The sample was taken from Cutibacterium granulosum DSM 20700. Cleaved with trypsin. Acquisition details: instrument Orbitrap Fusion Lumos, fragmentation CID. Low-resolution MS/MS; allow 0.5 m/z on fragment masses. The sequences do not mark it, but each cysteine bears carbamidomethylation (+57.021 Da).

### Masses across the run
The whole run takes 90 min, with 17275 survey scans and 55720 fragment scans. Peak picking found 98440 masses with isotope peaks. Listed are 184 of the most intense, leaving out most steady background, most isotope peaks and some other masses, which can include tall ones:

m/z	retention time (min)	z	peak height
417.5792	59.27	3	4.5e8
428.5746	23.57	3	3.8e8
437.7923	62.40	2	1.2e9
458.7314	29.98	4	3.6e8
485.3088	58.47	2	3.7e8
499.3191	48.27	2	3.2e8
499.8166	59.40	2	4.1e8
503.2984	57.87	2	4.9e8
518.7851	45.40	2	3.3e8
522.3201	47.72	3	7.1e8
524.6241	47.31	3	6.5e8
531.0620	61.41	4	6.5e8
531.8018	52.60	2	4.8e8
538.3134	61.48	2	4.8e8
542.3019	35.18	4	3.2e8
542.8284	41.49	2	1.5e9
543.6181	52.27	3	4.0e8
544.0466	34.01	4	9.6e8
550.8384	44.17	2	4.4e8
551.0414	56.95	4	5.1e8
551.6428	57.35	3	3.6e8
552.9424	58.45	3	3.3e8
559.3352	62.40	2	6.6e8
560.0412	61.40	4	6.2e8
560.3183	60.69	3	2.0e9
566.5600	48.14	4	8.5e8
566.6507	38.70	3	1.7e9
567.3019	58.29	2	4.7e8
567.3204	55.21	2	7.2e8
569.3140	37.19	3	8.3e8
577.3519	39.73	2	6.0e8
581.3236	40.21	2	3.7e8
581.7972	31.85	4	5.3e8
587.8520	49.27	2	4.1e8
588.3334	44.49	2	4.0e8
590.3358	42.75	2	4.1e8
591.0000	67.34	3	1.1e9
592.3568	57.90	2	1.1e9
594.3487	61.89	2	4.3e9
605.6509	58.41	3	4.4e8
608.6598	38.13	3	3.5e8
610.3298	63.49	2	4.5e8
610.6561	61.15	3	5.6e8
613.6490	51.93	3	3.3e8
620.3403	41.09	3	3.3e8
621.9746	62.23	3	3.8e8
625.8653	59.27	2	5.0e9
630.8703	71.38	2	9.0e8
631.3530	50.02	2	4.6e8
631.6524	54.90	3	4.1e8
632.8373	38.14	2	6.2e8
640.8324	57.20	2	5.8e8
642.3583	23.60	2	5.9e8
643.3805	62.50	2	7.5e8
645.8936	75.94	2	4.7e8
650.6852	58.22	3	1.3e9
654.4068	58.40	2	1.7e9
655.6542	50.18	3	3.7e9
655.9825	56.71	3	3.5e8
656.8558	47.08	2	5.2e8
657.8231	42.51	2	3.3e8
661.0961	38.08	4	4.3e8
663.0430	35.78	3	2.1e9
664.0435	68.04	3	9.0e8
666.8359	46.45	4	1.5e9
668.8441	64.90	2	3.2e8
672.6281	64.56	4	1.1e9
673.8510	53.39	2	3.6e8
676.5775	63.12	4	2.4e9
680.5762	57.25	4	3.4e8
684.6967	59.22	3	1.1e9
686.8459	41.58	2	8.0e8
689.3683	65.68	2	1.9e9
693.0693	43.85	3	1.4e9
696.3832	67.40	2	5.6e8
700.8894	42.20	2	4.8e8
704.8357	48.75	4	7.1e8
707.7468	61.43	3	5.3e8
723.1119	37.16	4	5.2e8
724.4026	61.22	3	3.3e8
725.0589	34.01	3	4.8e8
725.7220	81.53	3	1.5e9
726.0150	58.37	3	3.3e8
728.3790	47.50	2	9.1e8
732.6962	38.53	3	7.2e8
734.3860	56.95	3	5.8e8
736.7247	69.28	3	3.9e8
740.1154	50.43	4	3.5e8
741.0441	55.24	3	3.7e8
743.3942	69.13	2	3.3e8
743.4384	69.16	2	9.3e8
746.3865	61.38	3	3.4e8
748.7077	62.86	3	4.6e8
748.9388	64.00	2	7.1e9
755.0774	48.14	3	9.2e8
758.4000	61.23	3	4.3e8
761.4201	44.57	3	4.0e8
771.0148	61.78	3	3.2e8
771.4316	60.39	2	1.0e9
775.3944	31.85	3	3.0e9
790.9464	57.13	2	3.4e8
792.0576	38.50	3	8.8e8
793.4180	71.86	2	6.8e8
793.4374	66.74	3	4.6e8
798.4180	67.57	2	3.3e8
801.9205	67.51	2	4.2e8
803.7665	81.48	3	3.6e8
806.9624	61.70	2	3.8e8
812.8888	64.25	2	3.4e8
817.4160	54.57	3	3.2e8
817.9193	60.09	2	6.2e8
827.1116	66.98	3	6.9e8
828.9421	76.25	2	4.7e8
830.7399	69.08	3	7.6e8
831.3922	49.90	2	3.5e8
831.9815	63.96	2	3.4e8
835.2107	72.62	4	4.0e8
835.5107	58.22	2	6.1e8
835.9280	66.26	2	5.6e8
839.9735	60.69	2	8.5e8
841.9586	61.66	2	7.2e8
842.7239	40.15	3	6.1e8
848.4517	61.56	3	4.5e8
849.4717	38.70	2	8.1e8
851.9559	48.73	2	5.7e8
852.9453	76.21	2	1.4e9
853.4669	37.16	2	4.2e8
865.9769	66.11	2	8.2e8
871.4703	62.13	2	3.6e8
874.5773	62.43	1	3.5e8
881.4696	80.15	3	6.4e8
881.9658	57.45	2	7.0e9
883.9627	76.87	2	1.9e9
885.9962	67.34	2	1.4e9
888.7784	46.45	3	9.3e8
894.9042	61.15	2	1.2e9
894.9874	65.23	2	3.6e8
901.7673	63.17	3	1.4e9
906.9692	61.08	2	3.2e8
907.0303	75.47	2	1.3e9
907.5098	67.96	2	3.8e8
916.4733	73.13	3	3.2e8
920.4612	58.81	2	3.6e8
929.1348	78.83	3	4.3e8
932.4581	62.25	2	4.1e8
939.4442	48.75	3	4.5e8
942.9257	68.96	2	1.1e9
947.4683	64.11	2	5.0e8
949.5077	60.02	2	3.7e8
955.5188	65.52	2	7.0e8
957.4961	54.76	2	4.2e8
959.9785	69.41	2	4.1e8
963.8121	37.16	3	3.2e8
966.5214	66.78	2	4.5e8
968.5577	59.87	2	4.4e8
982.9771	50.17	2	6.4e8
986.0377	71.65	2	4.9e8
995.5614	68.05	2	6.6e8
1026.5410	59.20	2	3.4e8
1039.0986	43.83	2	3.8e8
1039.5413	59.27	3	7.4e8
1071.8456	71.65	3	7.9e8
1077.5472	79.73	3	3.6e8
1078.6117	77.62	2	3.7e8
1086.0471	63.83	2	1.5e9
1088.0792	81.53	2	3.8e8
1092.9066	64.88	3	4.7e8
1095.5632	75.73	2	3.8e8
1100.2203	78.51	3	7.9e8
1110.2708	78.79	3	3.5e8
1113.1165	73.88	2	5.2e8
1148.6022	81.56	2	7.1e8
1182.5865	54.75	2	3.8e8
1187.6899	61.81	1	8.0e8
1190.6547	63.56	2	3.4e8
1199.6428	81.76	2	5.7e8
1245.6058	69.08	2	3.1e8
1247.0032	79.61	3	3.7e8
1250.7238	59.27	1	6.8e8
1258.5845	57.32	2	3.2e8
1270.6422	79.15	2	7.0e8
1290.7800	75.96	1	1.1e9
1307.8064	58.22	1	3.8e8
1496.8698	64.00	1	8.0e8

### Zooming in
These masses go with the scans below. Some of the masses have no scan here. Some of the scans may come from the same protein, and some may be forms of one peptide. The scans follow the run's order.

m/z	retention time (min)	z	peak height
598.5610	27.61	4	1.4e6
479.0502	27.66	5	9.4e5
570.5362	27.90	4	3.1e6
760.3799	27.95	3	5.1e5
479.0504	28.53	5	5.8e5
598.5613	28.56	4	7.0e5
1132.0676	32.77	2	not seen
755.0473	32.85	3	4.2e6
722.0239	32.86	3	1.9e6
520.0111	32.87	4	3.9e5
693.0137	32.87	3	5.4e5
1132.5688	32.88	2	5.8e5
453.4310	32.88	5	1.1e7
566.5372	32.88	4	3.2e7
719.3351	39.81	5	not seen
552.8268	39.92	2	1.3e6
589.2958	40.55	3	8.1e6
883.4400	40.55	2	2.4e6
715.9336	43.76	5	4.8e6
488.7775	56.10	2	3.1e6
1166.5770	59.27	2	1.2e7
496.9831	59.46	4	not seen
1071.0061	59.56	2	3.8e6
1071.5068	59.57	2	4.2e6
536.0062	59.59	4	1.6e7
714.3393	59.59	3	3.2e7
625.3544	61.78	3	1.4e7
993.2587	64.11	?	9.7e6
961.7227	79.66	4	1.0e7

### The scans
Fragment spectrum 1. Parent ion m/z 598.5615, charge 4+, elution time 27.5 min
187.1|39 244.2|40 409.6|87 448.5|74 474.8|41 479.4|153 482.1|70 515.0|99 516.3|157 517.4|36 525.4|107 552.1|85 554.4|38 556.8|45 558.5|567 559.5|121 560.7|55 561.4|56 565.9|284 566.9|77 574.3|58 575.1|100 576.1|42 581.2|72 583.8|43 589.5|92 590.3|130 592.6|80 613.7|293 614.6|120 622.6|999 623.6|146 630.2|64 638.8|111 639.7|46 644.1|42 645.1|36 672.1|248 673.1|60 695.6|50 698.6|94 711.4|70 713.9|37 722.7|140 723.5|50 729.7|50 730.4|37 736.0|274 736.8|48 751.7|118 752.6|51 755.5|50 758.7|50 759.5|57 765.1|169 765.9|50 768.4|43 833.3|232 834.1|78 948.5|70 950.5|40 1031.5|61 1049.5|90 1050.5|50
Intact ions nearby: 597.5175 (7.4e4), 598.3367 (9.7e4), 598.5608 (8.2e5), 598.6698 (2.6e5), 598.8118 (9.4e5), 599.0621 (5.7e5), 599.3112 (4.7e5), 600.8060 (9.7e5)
Top hit: VSIYHCGMTVQSAPHLGHIRK
Chance of being right: 0.99
Not ruled out: -
Interpreted peaks: b2 at 187.1, b8++ at 474.8, y8++ at 479.4, y9++ at 515.0, b9++ at 525.4, y10++ at 558.5, b10-H2O++ at 565.9, b10++ at 575.1, y11++ at 622.6, b11++ at 638.8, y12++ at 672.1, y13++ at 722.7, y19+++ at 736.0, y20+++ at 765.1, b8 at 948.5, b9-H2O at 1031.5, b9 at 1049.5, b9 iso1 at 1050.5

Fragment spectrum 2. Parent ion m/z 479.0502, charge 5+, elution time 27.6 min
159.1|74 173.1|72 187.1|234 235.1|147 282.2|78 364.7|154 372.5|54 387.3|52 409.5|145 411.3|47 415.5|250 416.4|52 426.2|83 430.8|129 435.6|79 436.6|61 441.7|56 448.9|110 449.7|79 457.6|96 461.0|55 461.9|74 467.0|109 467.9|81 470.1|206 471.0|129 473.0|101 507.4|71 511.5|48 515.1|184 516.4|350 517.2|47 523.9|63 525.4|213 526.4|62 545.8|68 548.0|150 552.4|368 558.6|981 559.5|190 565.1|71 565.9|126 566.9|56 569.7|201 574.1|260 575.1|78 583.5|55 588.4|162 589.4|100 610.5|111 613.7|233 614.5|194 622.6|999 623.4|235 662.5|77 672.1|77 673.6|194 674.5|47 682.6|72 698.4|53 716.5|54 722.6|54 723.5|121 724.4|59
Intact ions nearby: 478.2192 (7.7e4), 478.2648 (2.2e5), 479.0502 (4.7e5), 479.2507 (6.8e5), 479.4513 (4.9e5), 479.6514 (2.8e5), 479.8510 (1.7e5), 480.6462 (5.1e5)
The same neutral mass as scan 1, in a different charge state and at about the same time. The peaks in common include scan 1's b2, b9++, y9++, y10++, y11++, y12++ and y13++.
Top hit: VSIYHCGMTVQSAPHLGHIRK
Chance of being right: 0.99
Not ruled out: -
Interpreted peaks: a2 at 159.1, b2 at 187.1, b3-H2O at 282.2, y11+++ at 415.5, y7++ at 430.8, y9++ at 515.1, b9++ at 525.4, y10++ at 558.6, b10-H2O++ at 565.9, y5 at 610.5, y11++ at 622.6, y12++ at 672.1, y13++ at 722.6, y6 at 723.5, y6 iso1 at 724.4

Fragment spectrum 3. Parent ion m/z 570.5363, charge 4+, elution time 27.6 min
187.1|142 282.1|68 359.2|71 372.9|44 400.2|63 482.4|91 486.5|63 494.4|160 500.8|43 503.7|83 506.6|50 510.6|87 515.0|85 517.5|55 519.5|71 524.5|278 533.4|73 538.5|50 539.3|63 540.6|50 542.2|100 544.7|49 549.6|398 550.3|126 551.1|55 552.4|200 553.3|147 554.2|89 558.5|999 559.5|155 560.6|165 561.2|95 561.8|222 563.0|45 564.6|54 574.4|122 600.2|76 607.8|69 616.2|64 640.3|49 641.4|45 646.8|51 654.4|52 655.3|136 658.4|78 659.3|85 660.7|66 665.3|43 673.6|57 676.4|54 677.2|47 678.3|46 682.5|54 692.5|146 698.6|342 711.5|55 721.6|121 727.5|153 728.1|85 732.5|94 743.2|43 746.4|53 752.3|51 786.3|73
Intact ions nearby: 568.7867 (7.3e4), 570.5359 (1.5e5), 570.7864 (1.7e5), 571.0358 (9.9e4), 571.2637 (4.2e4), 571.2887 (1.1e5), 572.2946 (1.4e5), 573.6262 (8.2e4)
Against scan 1, the neutral mass is about 112.10 Da lighter. Shared peaks include scan 1's b2. Moved by the same mass, divided by the ion's charge: that scan's y19+++ to 698.6 (y18+++ here), y20+++ to 727.5 (y19+++ here).
Top hit: VSIYHCGM[Oxidation]TVQSAPHLGHIR
Chance of being right: 0.99
Not ruled out: -
Interpreted peaks: b2 at 187.1, y4 at 482.4, y9++ at 494.4, y10-H2O++ at 549.6, y10++ at 558.5, y12++ at 658.4, y18+++ at 698.6, y19+++ at 727.5, y6 at 732.5

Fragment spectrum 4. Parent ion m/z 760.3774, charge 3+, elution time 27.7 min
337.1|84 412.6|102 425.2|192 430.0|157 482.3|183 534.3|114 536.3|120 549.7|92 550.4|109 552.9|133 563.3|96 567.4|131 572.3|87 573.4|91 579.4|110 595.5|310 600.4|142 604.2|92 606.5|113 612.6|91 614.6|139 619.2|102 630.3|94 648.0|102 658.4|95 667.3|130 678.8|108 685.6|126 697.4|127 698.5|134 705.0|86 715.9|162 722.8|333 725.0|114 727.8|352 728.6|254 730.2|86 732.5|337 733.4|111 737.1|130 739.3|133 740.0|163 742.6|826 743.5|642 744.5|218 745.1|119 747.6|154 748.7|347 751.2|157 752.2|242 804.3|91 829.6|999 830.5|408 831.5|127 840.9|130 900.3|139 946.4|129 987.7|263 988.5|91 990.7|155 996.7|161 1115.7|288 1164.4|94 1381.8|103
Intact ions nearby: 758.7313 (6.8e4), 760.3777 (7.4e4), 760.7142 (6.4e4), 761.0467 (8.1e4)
The same neutral mass as scan 3, at another charge and at about the same time. Shared peaks include that scan's y4, y6, y12++ and y19+++.
Top hit: VSIYHCGM[Oxidation]TVQSAPHLGHIR
Chance of being right: 0.99
Not ruled out: -
Interpreted peaks: y3 at 425.2, y4 at 482.3, y5 at 595.5, b5 at 600.4, y16+++ at 606.5, b17+++ at 619.2, y12++ at 658.4, y19+++ at 727.8, y6 at 732.5, y6 iso1 at 733.4, y7 at 829.6, y7 iso1 at 830.5, y15++ at 840.9, b8-H2O at 946.4, y9 at 987.7, y9 iso1 at 988.5, y17++ at 990.7, b18++ at 996.7, y10 at 1115.7, b10 at 1164.4

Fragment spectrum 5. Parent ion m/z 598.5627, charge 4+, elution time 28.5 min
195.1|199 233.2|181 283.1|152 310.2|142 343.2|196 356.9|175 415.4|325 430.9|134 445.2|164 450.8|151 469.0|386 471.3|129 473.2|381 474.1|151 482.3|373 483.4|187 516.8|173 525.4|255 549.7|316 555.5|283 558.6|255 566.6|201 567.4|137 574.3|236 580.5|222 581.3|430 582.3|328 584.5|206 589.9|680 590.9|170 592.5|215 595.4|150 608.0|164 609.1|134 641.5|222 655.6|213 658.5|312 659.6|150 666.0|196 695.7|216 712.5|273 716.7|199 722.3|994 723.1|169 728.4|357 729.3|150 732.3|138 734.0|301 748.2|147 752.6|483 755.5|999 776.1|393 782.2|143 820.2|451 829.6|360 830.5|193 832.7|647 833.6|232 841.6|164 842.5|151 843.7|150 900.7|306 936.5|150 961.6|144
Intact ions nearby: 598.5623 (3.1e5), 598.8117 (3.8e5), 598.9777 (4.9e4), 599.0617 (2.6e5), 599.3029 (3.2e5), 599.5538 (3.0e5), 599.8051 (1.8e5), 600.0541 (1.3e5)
Relative to scan 3, this peptide measures about 112.11 Da heavier. The peaks in common include scan 3's y4, y6, y10++ and y12++.
Top hit: KVSIYHCGMTVQSAPHLGHIR
Chance of being right: 0.99
Not ruled out: -
Interpreted peaks: y7++ at 415.4, b12+++ at 469.0, b8++ at 473.2, y4 at 482.3, y10++ at 558.6, b10-H2O++ at 580.5, y5 at 595.4, y11++ at 608.0, y17+++ at 655.6, y12++ at 658.5, y19+++ at 722.3, b6 at 728.4, b6 iso1 at 729.3, y6 at 732.3, y14++ at 752.6, y20+++ at 755.5, b14++ at 782.2, y7 at 829.6, y15++ at 832.7, y8 at 900.7

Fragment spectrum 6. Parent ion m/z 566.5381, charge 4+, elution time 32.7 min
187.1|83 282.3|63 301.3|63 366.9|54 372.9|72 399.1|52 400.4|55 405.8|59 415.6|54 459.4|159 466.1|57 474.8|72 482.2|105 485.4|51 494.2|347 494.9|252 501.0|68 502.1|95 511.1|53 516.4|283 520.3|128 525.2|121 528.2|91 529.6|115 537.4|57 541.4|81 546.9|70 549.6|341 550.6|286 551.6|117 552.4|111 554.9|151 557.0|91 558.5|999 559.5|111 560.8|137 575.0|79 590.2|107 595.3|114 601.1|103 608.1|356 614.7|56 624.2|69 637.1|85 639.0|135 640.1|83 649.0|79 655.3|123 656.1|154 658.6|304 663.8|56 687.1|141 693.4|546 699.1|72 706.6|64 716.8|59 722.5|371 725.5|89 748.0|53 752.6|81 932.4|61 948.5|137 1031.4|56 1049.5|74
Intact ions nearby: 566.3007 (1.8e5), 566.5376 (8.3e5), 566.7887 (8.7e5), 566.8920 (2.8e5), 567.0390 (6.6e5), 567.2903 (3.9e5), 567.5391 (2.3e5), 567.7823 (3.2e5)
Compared with scan 4, this peptide measures about 15.99 Da lighter. Shared peaks include that scan's y4, y5 and y12++. Moved by the same mass, divided by the ion's charge: that scan's y16+++ to 601.1.
Top hit: VSIYHCGMTVQSAPHLGHIR
Chance of being right: 0.99
Not ruled out: -
Interpreted peaks: b2 at 187.1, b3-H2O at 282.3, b8++ at 474.8, y4 at 482.2, y9++ at 494.2, y14+++ at 502.1, b9++ at 525.2, b15+++ at 557.0, y10++ at 558.5, b10++ at 575.0, y5 at 595.3, y16+++ at 601.1, y11++ at 608.1, b11++ at 639.0, y17+++ at 655.3, y12++ at 658.6, y18+++ at 693.4, y14++ at 752.6, b8 at 948.5, b9-H2O at 1031.4, b9 at 1049.5

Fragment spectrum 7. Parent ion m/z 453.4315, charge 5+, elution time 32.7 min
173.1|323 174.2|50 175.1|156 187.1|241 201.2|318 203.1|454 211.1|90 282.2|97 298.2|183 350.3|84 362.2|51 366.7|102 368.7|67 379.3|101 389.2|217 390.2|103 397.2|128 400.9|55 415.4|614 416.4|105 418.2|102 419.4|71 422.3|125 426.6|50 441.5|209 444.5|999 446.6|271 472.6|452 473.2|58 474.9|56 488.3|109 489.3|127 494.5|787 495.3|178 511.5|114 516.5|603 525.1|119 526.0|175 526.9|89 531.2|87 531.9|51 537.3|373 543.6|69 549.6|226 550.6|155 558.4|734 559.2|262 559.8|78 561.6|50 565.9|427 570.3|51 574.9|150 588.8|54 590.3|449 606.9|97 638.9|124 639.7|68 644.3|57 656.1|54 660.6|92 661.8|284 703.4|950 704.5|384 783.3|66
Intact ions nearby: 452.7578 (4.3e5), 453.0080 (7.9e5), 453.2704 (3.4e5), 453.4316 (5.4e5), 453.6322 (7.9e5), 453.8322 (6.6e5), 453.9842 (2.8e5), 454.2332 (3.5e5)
Same neutral mass as scan 6, in a different charge state and at about the same time. The peaks in common include scan 6's b2, b8++, b9++, b10++, b11++, y9++ and y10++.
Top hit: VSIYHCGMTVQSAPHLGHIR
Chance of being right: 0.90
Not ruled out: -
Interpreted peaks: y1 at 175.1, b2 at 187.1, b3-H2O at 282.2, y5++ at 298.2, y6++ or y10-H2O+++ at 366.7, y7++ at 415.4, b8++ at 474.9, y9++ at 494.5, b9++ at 525.1, y10++ at 558.4, b10-H2O++ at 565.9, b10++ at 574.9, b11++ at 638.9

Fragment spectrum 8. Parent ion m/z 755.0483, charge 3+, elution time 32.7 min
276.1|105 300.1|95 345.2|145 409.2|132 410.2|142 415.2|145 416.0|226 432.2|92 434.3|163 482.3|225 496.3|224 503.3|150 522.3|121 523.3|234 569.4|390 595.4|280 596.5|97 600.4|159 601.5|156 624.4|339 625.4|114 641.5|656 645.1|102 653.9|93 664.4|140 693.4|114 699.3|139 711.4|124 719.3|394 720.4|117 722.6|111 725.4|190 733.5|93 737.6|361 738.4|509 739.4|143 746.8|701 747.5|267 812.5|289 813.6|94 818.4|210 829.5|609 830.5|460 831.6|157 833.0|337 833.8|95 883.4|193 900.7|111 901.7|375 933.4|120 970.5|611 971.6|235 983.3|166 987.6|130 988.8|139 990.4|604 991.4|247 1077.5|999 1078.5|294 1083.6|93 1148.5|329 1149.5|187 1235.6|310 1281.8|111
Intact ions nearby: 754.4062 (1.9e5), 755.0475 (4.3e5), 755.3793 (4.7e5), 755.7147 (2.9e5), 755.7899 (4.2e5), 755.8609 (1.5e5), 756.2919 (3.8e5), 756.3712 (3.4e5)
Same neutral mass as scan 6, in a different charge state and at about the same time. The peaks in common include that scan's y4, y5 and y18+++.
Top hit: VSIYHCGMTVQSAPHLGHIR
Chance of being right: 0.99
Not ruled out: -
Interpreted peaks: b3 at 300.1, b7++ at 409.2, y4 at 482.3, y5 at 595.4, y5 iso1 at 596.5, b5 at 600.4, y18+++ at 693.4, y7-NH3 at 812.5, y7-NH3 iso1 at 813.6, y7 at 829.5, y9 at 987.6, b18++ at 988.8, b10 at 1148.5, b10 iso1 at 1149.5

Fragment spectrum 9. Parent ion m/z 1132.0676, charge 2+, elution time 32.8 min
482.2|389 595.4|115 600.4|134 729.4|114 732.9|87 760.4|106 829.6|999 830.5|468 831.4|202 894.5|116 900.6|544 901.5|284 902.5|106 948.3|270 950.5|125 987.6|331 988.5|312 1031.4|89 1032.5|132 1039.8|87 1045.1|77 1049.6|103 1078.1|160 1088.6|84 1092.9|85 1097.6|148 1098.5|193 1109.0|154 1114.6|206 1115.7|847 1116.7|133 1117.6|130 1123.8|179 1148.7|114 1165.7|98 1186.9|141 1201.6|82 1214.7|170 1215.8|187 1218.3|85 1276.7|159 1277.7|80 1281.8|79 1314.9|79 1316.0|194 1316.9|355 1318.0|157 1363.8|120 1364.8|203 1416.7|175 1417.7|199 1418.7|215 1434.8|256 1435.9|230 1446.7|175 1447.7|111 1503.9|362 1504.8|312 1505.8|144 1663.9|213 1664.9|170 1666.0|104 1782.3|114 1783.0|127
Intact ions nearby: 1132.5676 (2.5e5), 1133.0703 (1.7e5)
The same neutral mass as scan 8, in a different charge state and at about the same time. The peaks in common include scan 8's b5, b10, y4, y5, y7 and y9.
Top hit: VSIYHCGMTVQSAPHLGHIR
Chance of being right: 0.99
Not ruled out: -
Interpreted peaks: y4 at 482.2, y5 at 595.4, b5 at 600.4, b6 at 760.4, y7 at 829.6, y7 iso1 at 830.5, y8 at 900.6, y8 iso1 at 901.5, b8 at 948.3, y9 at 987.6, b9-NH3 at 1032.5, b19++ at 1045.1, b9 at 1049.6, y10 at 1115.7, y10 iso1 at 1116.7, b10 at 1148.7, y11 at 1214.7, b11 at 1276.7, b11 iso1 at 1277.7, b12 at 1363.8, b13-H2O at 1416.7, b13-NH3 at 1417.7, b13-NH3 iso1 at 1418.7, b13 at 1434.8, b13 iso1 at 1435.9, y13 at 1446.7, y13 iso1 at 1447.7, y14 at 1503.9, y14 iso1 at 1504.8, y15 at 1663.9, y15 iso1 at 1664.9

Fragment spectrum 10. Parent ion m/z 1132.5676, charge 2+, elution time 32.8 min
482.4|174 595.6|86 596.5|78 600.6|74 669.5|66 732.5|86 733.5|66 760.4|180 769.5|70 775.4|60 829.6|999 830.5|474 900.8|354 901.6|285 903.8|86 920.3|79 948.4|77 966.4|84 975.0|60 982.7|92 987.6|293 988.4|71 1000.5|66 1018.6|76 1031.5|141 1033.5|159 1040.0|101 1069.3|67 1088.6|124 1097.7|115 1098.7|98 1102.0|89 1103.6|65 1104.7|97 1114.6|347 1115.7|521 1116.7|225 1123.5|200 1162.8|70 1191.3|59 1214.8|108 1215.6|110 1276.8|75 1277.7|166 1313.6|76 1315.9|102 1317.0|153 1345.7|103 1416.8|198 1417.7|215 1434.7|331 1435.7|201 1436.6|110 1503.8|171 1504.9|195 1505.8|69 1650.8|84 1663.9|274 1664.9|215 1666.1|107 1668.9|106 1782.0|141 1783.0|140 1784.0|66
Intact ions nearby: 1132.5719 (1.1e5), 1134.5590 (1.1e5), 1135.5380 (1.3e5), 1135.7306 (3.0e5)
Top hit: VSIYHCGMTVQSAPHLGHIR via the M+1 peak
Chance of being right: 0.99
Not ruled out: -
Interpreted peaks: y4 at 482.4, y5 at 595.6, y6 at 732.5, b6 at 760.4, y7 at 829.6, y7 iso1 at 830.5, y16++ or y8 at 900.8, b17++ at 920.3, b8 at 948.4, y17++ at 982.7, y9 at 987.6, y9 iso1 at 988.4, b9-H2O at 1031.5, y10-H2O at 1097.7, y10 at 1115.7, y10 iso1 at 1116.7, y11 at 1214.8, b11 at 1276.8, y12 at 1315.9, b12-H2O at 1345.7, b13-H2O at 1416.8, b13-NH3 at 1417.7, b13 at 1434.7, b13 iso1 at 1435.7, y14 at 1503.8, y14 iso1 at 1504.9, b15-H2O at 1650.8, y15 at 1663.9, y15 iso1 at 1664.9, b15 at 1668.9, b16 at 1782.0, b16 iso1 at 1783.0

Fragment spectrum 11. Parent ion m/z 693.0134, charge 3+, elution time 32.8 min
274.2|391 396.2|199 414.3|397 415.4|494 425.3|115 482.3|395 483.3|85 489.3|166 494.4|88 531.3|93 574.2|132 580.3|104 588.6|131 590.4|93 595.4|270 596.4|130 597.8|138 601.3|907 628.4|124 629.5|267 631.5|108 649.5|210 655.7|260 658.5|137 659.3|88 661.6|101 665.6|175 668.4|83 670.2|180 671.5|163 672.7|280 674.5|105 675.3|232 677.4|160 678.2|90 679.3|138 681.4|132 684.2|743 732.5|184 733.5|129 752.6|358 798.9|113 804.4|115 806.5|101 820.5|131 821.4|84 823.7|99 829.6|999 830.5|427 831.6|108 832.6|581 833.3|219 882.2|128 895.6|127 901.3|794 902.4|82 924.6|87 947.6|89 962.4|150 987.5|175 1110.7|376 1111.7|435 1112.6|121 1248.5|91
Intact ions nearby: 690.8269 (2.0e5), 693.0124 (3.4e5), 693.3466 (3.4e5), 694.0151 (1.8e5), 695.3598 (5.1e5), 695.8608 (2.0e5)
Relative to scan 9, this peptide measures about 186.10 Da lighter. Shared peaks include that scan's y4, y5, y7 and y9. Shifted by that mass: that scan's b5 to 414.3 (b3 here), b6 to 574.2 (b4 here), b10 to 962.4 (b8 here), b13 to 1248.5 (b11 here).
Top hit: IYHCGMTVQSAPHLGHIR
Chance of being right: 0.99
Not ruled out: -
Interpreted peaks: b3-H2O at 396.2, b3 at 414.3, y7++ at 415.4, y3 at 425.3, y4 at 482.3, y4 iso1 at 483.3, y9++ at 494.4, b4 at 574.2, b10-H2O++ at 580.3, y5 at 595.4, y5 iso1 at 596.4, y16+++ at 601.3, y17+++ at 655.7, y12++ at 658.5, y6 at 732.5, y14++ at 752.6, b14++ at 798.9, y7 at 829.6, y7 iso1 at 830.5, y15++ at 832.6, b16++ at 895.6, y16++ at 901.3, b8 at 962.4, y9 at 987.5, b11 at 1248.5

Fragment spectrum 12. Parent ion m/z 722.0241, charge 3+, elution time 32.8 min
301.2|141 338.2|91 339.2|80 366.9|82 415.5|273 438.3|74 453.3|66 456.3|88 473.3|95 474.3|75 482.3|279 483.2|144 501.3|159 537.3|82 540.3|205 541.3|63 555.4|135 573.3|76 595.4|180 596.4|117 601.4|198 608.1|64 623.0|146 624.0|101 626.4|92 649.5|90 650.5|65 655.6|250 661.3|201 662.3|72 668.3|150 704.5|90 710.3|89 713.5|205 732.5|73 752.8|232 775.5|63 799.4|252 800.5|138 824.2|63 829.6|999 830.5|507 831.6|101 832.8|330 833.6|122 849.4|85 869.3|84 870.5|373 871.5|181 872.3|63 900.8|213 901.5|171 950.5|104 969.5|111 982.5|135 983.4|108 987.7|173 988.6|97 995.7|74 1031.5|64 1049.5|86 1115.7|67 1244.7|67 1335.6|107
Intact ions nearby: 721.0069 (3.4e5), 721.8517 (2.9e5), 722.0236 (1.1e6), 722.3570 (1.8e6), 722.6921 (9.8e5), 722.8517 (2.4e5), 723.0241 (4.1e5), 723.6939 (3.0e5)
Relative to scan 11, this peptide measures about 87.03 Da heavier. The two peak together, so the shorter may have broken off the longer in the ion source. Recurring here: scan 11's y5, y6, y7, y7++, y9, y14++, y15++ and y17+++. Moved by the same mass: that scan's b3 to 501.3 (b4 here), b4 to 661.3 (b5 here), b8 to 1049.5 (b9 here), b11 to 1335.6 (b12 here).
Top hit: SIYHCGMTVQSAPHLGHIR
Chance of being right: 0.99
Not ruled out: -
Interpreted peaks: y6++ or y10-H2O+++ at 366.9, y7++ at 415.5, a4 at 473.3, y4 at 482.3, b4 at 501.3, y15+++ at 555.4, y5 at 595.4, y11++ at 608.1, y17+++ at 655.6, b5 at 661.3, b5 iso1 at 662.3, b12++ at 668.3, y6 at 732.5, y14++ at 752.8, y7 at 829.6, y7 iso1 at 830.5, y15++ at 832.8, b7 at 849.4, b16++ at 870.5, b8 at 950.5, y17++ at 982.5, y9 at 987.7, y9 iso1 at 988.6, b18++ at 995.7, b9-H2O at 1031.5, b9 at 1049.5, y10 at 1115.7, b12 at 1335.6

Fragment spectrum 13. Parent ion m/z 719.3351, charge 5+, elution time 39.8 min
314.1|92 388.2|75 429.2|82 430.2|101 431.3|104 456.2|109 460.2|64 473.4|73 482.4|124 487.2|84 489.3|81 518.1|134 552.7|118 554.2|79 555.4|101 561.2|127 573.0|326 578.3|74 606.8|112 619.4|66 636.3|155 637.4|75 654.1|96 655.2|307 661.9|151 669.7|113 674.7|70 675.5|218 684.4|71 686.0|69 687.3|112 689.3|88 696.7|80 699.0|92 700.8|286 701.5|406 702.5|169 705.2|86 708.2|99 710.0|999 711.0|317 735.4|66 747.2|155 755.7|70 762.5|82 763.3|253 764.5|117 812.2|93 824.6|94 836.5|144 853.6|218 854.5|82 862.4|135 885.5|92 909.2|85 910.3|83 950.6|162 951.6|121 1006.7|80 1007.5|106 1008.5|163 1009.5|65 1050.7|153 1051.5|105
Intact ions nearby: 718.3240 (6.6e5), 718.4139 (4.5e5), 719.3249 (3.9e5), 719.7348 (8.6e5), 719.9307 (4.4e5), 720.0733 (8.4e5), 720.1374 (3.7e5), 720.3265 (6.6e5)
Top hit: GHKPSEPETASWNAPWGAGRPGWHLECSAM[Oxidation]SGK via the M+1 peak
Chance of being right: 0.80
Not ruled out: -
Interpreted peaks: b9++ at 482.4, b5-H2O at 489.3, b11++ at 561.2, y6-H2O at 578.3, b6-NH3 at 619.4, b6 at 636.3, b6 iso1 at 637.4, y22+++ at 824.6, b8 at 862.4, y8 at 885.5, y17++ at 909.2

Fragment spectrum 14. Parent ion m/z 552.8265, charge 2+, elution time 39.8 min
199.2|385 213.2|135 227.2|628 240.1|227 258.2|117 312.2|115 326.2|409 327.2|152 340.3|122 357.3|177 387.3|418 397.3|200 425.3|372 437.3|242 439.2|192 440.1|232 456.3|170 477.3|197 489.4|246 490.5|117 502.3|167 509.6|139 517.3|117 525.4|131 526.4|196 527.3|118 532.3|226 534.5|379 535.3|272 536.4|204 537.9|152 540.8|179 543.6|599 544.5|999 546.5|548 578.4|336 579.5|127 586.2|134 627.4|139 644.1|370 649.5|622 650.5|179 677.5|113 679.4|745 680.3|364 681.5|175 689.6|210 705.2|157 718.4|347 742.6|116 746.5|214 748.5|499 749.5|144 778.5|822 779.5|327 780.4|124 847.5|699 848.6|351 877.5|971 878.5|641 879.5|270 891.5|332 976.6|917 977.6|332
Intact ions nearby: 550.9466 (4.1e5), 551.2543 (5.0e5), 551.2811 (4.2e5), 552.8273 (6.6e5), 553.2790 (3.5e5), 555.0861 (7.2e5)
Top hit: KEVVFDVLR
Chance of being right: 0.95
Not ruled out: -
Interpreted peaks: b2-H2O at 240.1, b2 at 258.2, b3-NH3 at 340.3, b3 at 357.3, y3 at 387.3, b4-NH3 at 439.2, b4 at 456.3, y4 at 502.3, p-H2O++ at 543.6, y5 at 649.5, y5 iso1 at 650.5, b6 at 718.4, y6 at 748.5, y6 iso1 at 749.5, y7 at 847.5, y7 iso1 at 848.6, y8 at 976.6, y8 iso1 at 977.6

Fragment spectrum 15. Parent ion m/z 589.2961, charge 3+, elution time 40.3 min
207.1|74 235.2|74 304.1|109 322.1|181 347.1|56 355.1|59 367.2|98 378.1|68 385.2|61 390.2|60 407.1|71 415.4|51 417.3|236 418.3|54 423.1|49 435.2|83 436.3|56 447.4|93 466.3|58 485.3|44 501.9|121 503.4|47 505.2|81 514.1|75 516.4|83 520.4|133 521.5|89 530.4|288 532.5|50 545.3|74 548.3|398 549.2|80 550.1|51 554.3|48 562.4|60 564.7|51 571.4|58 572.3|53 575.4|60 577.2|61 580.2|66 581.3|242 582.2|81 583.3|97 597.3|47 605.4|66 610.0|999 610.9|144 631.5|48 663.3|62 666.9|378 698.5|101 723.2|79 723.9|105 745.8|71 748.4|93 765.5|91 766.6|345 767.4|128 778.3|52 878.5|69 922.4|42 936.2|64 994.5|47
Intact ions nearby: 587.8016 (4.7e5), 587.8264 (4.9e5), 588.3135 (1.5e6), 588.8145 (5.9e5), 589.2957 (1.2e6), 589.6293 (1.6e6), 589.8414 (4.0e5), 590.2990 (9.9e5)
Top hit: AYSLLGCRPPSYEPR
Chance of being right: 0.99
Not ruled out: -
Interpreted peaks: a2 at 207.1, b2 at 235.2, b3-H2O at 304.1, b3 at 322.1, b4-H2O at 417.3, b4-H2O iso1 at 418.3, b4 at 435.2, b5-H2O at 530.4, b5 at 548.3, y9++ at 581.3, p-H2O+++ at 583.3, b6 at 605.4, y10++ at 610.0, y6 at 748.4, b7 at 765.5, y13++ at 766.6

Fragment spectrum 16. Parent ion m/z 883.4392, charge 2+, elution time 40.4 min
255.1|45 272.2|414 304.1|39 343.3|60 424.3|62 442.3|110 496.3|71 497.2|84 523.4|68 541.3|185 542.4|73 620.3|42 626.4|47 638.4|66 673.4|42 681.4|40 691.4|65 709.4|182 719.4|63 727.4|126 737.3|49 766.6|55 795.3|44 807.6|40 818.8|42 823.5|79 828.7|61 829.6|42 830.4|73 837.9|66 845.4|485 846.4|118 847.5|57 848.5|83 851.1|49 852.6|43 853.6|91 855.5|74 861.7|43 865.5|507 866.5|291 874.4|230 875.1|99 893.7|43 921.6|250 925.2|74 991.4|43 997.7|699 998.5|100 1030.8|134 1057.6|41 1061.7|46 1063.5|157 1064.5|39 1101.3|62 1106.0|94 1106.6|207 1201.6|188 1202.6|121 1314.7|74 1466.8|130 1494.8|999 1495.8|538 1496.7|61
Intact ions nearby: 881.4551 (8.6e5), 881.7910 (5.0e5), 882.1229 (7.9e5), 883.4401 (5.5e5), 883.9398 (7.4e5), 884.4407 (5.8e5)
Top hit: AYSLLGCRPPSYEPR
Chance of being right: 0.90
Not ruled out: -
Interpreted peaks: y2-NH3 at 255.1, y2 at 272.2, b3-H2O at 304.1, a7 at 737.3, y13++ at 766.6, y7 at 845.4, y7 iso1 at 846.4, p-H2O++ at 874.4, b8 at 921.6, y10-NH3 at 1201.6, b11 at 1202.6, y11-NH3 at 1314.7, a13 at 1466.8, b13 at 1494.8, b13 iso1 at 1495.8

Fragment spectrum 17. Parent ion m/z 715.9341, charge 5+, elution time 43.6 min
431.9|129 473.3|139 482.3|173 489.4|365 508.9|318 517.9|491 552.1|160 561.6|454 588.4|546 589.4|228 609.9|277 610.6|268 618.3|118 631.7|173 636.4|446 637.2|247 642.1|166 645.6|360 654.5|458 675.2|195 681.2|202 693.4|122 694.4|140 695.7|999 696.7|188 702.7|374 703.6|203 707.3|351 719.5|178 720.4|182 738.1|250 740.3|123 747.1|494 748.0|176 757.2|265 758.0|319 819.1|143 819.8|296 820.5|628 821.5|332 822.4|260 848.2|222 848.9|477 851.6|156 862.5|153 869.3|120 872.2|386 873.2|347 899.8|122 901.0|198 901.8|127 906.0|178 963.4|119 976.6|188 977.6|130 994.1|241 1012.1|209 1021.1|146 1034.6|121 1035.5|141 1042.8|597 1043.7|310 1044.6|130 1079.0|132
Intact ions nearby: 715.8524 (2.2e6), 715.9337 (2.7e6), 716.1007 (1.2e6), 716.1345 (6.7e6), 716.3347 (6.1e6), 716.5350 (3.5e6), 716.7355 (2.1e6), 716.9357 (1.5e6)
Top hit: GHKPSEPETASWNAPWGAGRPGWHLECSAMSGK
Chance of being right: 0.90
Not ruled out: -
Interpreted peaks: b8++ at 431.9, b9++ at 482.3, b10++ at 517.9, b11++ at 561.6, b6-H2O at 618.3, b6 at 636.4, b6 iso1 at 637.2, b12++ or b19+++ at 654.5, y19+++ at 695.7, y7 at 740.3, b14++ at 747.1, b22+++ at 758.0, b8 at 862.5, y8 at 869.3, y16++ or y24+++ at 872.2, y17++ at 901.0, b9 at 963.4, y18++ at 994.1, b10 at 1034.6, y19++ at 1042.8

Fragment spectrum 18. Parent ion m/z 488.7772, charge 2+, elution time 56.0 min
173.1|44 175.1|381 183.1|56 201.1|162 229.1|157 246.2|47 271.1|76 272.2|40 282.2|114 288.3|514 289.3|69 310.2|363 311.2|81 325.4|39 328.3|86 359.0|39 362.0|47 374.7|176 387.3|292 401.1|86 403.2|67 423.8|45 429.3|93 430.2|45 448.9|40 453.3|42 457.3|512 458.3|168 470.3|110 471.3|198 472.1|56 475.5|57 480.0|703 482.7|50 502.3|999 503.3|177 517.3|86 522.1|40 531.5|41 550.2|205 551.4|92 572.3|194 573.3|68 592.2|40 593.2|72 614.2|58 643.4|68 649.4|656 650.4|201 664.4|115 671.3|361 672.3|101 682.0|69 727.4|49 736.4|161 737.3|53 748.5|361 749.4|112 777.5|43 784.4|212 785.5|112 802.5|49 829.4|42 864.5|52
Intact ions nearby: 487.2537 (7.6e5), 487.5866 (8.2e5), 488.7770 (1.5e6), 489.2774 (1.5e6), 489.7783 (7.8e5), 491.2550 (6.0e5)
Relative to scan 14, the neutral mass is about 128.10 Da lighter. Shared peaks include that scan's y3, y4, y5 and y6. Shifted by that mass: that scan's b3 to 229.1 (b2 here), b4 to 328.3 (b3 here).
Top hit: EVVFDVLR
Chance of being right: 0.99
Not ruled out: -
Interpreted peaks: y1 at 175.1, a2 at 201.1, b2 at 229.1, y2 at 288.3, b3-H2O at 310.2, y5++ at 325.4, b3 at 328.3, y6++ at 374.7, y3 at 387.3, b4-H2O at 457.3, b4-H2O iso1 at 458.3, p-H2O++ at 480.0, y4 at 502.3, y4 iso1 at 503.3, b5-H2O at 572.3, b5-H2O iso1 at 573.3, y5 at 649.4, y5 iso1 at 650.4, b6-H2O at 671.3, b6-H2O iso1 at 672.3, y6 at 748.5, y6 iso1 at 749.4, b7-H2O at 784.4, b7-H2O iso1 at 785.5, b7 at 802.5, y7-H2O at 829.4

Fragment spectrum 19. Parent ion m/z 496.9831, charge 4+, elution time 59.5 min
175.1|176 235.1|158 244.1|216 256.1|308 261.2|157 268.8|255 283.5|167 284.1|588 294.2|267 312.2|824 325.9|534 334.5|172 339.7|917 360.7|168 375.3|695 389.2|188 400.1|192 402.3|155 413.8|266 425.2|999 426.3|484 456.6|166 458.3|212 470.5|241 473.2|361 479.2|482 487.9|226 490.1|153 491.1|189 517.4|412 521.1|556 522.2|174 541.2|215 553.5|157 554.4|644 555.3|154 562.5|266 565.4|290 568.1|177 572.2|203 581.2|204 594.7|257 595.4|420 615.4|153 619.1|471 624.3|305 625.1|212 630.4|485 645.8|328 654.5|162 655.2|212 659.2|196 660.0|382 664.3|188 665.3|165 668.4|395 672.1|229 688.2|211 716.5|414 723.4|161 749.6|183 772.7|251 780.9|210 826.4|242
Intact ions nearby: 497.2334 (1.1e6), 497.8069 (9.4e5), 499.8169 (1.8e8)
Top hit: PWWAHAYEFENELHR
Chance of being right: 0.99
Not ruled out: -
Interpreted peaks: y1 at 175.1, a2 at 256.1, b2 at 284.1, y2-H2O at 294.2, y2 at 312.2, b5++ at 339.7, b6++ at 375.3, y3 at 425.2, y7++ at 473.2, b8++ at 521.1, b4 at 541.2, y4 at 554.4, y4 iso1 at 555.3, b9++ at 594.7, y9++ at 619.1, y10++ at 654.5, b10++ at 659.2, y5 at 668.4, b11++ at 716.5, b12++ at 780.9

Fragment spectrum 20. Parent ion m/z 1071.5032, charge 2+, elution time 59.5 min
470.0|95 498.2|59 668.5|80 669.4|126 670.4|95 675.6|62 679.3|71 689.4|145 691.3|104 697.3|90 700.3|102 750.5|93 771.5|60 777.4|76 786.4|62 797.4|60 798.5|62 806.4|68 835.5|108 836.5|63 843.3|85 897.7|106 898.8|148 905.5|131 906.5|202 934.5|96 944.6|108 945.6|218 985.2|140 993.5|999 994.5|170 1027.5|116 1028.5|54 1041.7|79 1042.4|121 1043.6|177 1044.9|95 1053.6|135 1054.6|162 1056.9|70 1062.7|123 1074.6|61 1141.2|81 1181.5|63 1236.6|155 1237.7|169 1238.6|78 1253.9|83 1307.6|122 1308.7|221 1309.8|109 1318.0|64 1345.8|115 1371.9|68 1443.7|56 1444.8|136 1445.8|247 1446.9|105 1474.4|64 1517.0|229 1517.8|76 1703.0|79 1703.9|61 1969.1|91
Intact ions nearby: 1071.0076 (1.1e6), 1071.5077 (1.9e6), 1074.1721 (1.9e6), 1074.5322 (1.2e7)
Top hit: GVPWWAHAYEFEN[Deamidated]ELHR
Chance of being right: 0.55
Not ruled out: -
Interpreted peaks: y5 at 669.4, b6-H2O at 679.3, b6 at 697.3, y6 at 798.5, a7 at 806.4, b8 at 905.5, y7 at 945.6, y15++ at 993.5, p-H2O++ at 1062.7, y8 at 1074.6, y9 at 1237.7, y9 iso1 at 1238.6, y10 at 1308.7, y10 iso1 at 1309.8, y11 at 1445.8, y11 iso1 at 1446.9, y12 at 1517.0, y12 iso1 at 1517.8, y13 at 1703.0, y13 iso1 at 1703.9

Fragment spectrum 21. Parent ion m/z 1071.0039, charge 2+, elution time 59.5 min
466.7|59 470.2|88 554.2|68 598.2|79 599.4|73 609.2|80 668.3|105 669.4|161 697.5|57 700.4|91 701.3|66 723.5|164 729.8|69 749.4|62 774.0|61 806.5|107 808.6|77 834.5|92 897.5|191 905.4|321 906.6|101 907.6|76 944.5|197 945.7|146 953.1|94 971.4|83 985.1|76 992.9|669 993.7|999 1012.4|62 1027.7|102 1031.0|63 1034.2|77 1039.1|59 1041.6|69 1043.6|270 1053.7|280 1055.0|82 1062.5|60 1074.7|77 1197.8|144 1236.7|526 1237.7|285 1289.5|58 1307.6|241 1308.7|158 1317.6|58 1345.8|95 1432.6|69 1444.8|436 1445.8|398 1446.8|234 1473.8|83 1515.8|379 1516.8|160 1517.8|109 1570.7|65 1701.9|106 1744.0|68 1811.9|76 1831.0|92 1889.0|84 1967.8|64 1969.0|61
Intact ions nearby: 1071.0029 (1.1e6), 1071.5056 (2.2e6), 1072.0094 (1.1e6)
Top hit: GVPWWAHAYEFENELHR
Chance of being right: 0.99
Not ruled out: -
Interpreted peaks: y5 at 668.3, a6 at 669.4, b6 at 697.5, y12-H2O++ at 749.4, a7 at 806.5, b7 at 834.5, b8 at 905.4, b8 iso1 at 906.6, y7 at 944.5, y15++ at 992.9, b10 at 1197.8, y9 at 1236.7, y9 iso1 at 1237.7, y10 at 1307.6, y10 iso1 at 1308.7, y11 at 1444.8, y11 iso1 at 1445.8, b12 at 1473.8, y12 at 1515.8, y12 iso1 at 1516.8, b13-NH3 at 1570.7, y13 at 1701.9, b15-H2O at 1811.9

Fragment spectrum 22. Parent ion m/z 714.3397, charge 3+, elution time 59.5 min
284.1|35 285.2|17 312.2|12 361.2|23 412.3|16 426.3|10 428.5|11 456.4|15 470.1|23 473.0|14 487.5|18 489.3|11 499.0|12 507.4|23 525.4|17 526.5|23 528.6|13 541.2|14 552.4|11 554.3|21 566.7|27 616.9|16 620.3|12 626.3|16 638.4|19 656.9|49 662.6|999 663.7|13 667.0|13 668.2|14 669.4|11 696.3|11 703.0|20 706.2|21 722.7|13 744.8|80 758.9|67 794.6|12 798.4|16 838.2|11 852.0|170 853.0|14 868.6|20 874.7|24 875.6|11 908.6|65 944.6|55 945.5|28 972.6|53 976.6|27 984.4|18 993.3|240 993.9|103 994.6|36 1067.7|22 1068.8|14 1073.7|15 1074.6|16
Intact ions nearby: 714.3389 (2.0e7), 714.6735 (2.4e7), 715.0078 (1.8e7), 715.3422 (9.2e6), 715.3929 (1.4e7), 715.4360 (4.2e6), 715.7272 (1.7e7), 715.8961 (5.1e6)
Top hit: GVPWWAHAYEFENELHR
Chance of being right: 0.90
Not ruled out: -
Interpreted peaks: y4 at 554.3, y15+++ at 662.6, y15++ at 993.3

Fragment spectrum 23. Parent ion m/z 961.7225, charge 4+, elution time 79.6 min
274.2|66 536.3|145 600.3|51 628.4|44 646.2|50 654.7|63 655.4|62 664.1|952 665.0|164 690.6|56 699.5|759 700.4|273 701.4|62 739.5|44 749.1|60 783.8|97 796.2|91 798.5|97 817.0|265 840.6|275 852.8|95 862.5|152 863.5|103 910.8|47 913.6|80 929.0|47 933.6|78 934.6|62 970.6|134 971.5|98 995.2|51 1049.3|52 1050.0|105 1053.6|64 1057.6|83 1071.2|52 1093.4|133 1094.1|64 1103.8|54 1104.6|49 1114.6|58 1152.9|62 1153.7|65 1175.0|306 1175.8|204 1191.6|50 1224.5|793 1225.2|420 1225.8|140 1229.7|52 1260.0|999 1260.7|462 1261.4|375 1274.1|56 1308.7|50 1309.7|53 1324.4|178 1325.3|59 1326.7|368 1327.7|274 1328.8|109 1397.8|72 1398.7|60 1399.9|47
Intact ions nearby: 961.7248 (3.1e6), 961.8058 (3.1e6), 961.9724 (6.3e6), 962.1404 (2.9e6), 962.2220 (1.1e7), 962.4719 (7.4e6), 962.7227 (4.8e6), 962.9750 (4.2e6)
Top hit: ATGHIPEMIDLIGELLDTGHAYVAPDGSGDVYFDVR
Chance of being right: 0.99
Not ruled out: -
Interpreted peaks: y2 at 274.2, y4 at 536.3, y12++ at 664.1, y5 at 699.5, y5 iso1 at 700.4, b14++ at 739.5, y14++ at 749.1, b22+++ or y22-H2O+++ at 783.8, b15++ at 796.2, y6 at 798.5, b16++ at 852.8, y7 at 913.6, y8 at 970.6, y8 iso1 at 971.5, y9 or b20++ at 1057.6, y20++ at 1071.2, b21++ at 1093.4, y10 at 1114.6, b22++ at 1175.0, b23++ at 1224.5, y11 at 1229.7, b24++ at 1260.0, y12-NH3 at 1309.7, y12 at 1326.7, y12 iso1 at 1327.7, y13 at 1397.8, y13 iso1 at 1398.7

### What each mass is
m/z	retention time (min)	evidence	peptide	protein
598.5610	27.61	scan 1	VSIYHCGMTVQSAPHLGHIRK	cysS
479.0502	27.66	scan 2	VSIYHCGMTVQSAPHLGHIRK	cysS
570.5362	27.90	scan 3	VSIYHCGM[Oxidation]TVQSAPHLGHIR	cysS
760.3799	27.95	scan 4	VSIYHCGM[Oxidation]TVQSAPHLGHIR	cysS
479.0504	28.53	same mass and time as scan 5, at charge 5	KVSIYHCGMTVQSAPHLGHIR	cysS
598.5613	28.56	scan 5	KVSIYHCGMTVQSAPHLGHIR	cysS
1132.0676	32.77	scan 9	VSIYHCGMTVQSAPHLGHIR	cysS
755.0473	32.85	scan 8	VSIYHCGMTVQSAPHLGHIR	cysS
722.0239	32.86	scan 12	SIYHCGMTVQSAPHLGHIR	cysS
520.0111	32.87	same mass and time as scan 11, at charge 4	IYHCGMTVQSAPHLGHIR	cysS
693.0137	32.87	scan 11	IYHCGMTVQSAPHLGHIR	cysS
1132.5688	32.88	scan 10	VSIYHCGMTVQSAPHLGHIR via the M+1 peak	cysS
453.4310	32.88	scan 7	VSIYHCGMTVQSAPHLGHIR	cysS
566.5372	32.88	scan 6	VSIYHCGMTVQSAPHLGHIR	cysS
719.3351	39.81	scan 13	GHKPSEPETASWNAPWGAGRPGWHLECSAM[Oxidation]SGK via the M+1 peak (uncertain)	cysS, if the peptide is right
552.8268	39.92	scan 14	KEVVFDVLR	cysS
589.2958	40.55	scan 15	AYSLLGCRPPSYEPR	cysS
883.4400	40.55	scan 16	AYSLLGCRPPSYEPR	cysS
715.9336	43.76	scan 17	GHKPSEPETASWNAPWGAGRPGWHLECSAMSGK	cysS
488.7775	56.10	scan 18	EVVFDVLR	cysS
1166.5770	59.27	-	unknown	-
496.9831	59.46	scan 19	PWWAHAYEFENELHR	cysS
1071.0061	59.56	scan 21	GVPWWAHAYEFENELHR	cysS
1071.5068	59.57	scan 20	GVPWWAHAYEFEN[Deamidated]ELHR (uncertain)	cysS, if the peptide is right
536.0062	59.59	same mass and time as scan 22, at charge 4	GVPWWAHAYEFENELHR	cysS
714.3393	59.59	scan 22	GVPWWAHAYEFENELHR	cysS
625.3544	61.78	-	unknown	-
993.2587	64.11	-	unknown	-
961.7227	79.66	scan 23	ATGHIPEMIDLIGELLDTGHAYVAPDGSGDVYFDVR	cysS

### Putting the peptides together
- Scans 1, 2, 3, 4, 5, 6, 7, 8, 9, 10, 11, 12, 14, 15, 16, 17, 18, 19, 21, 22 and 23: 12 peptides of Cysteine--tRNA ligase (cysS, U1GFK1). These scans cover residues 23-52, 83-150 and 188-220 of its 486 residues. Scans 13 and 20 may belong here too.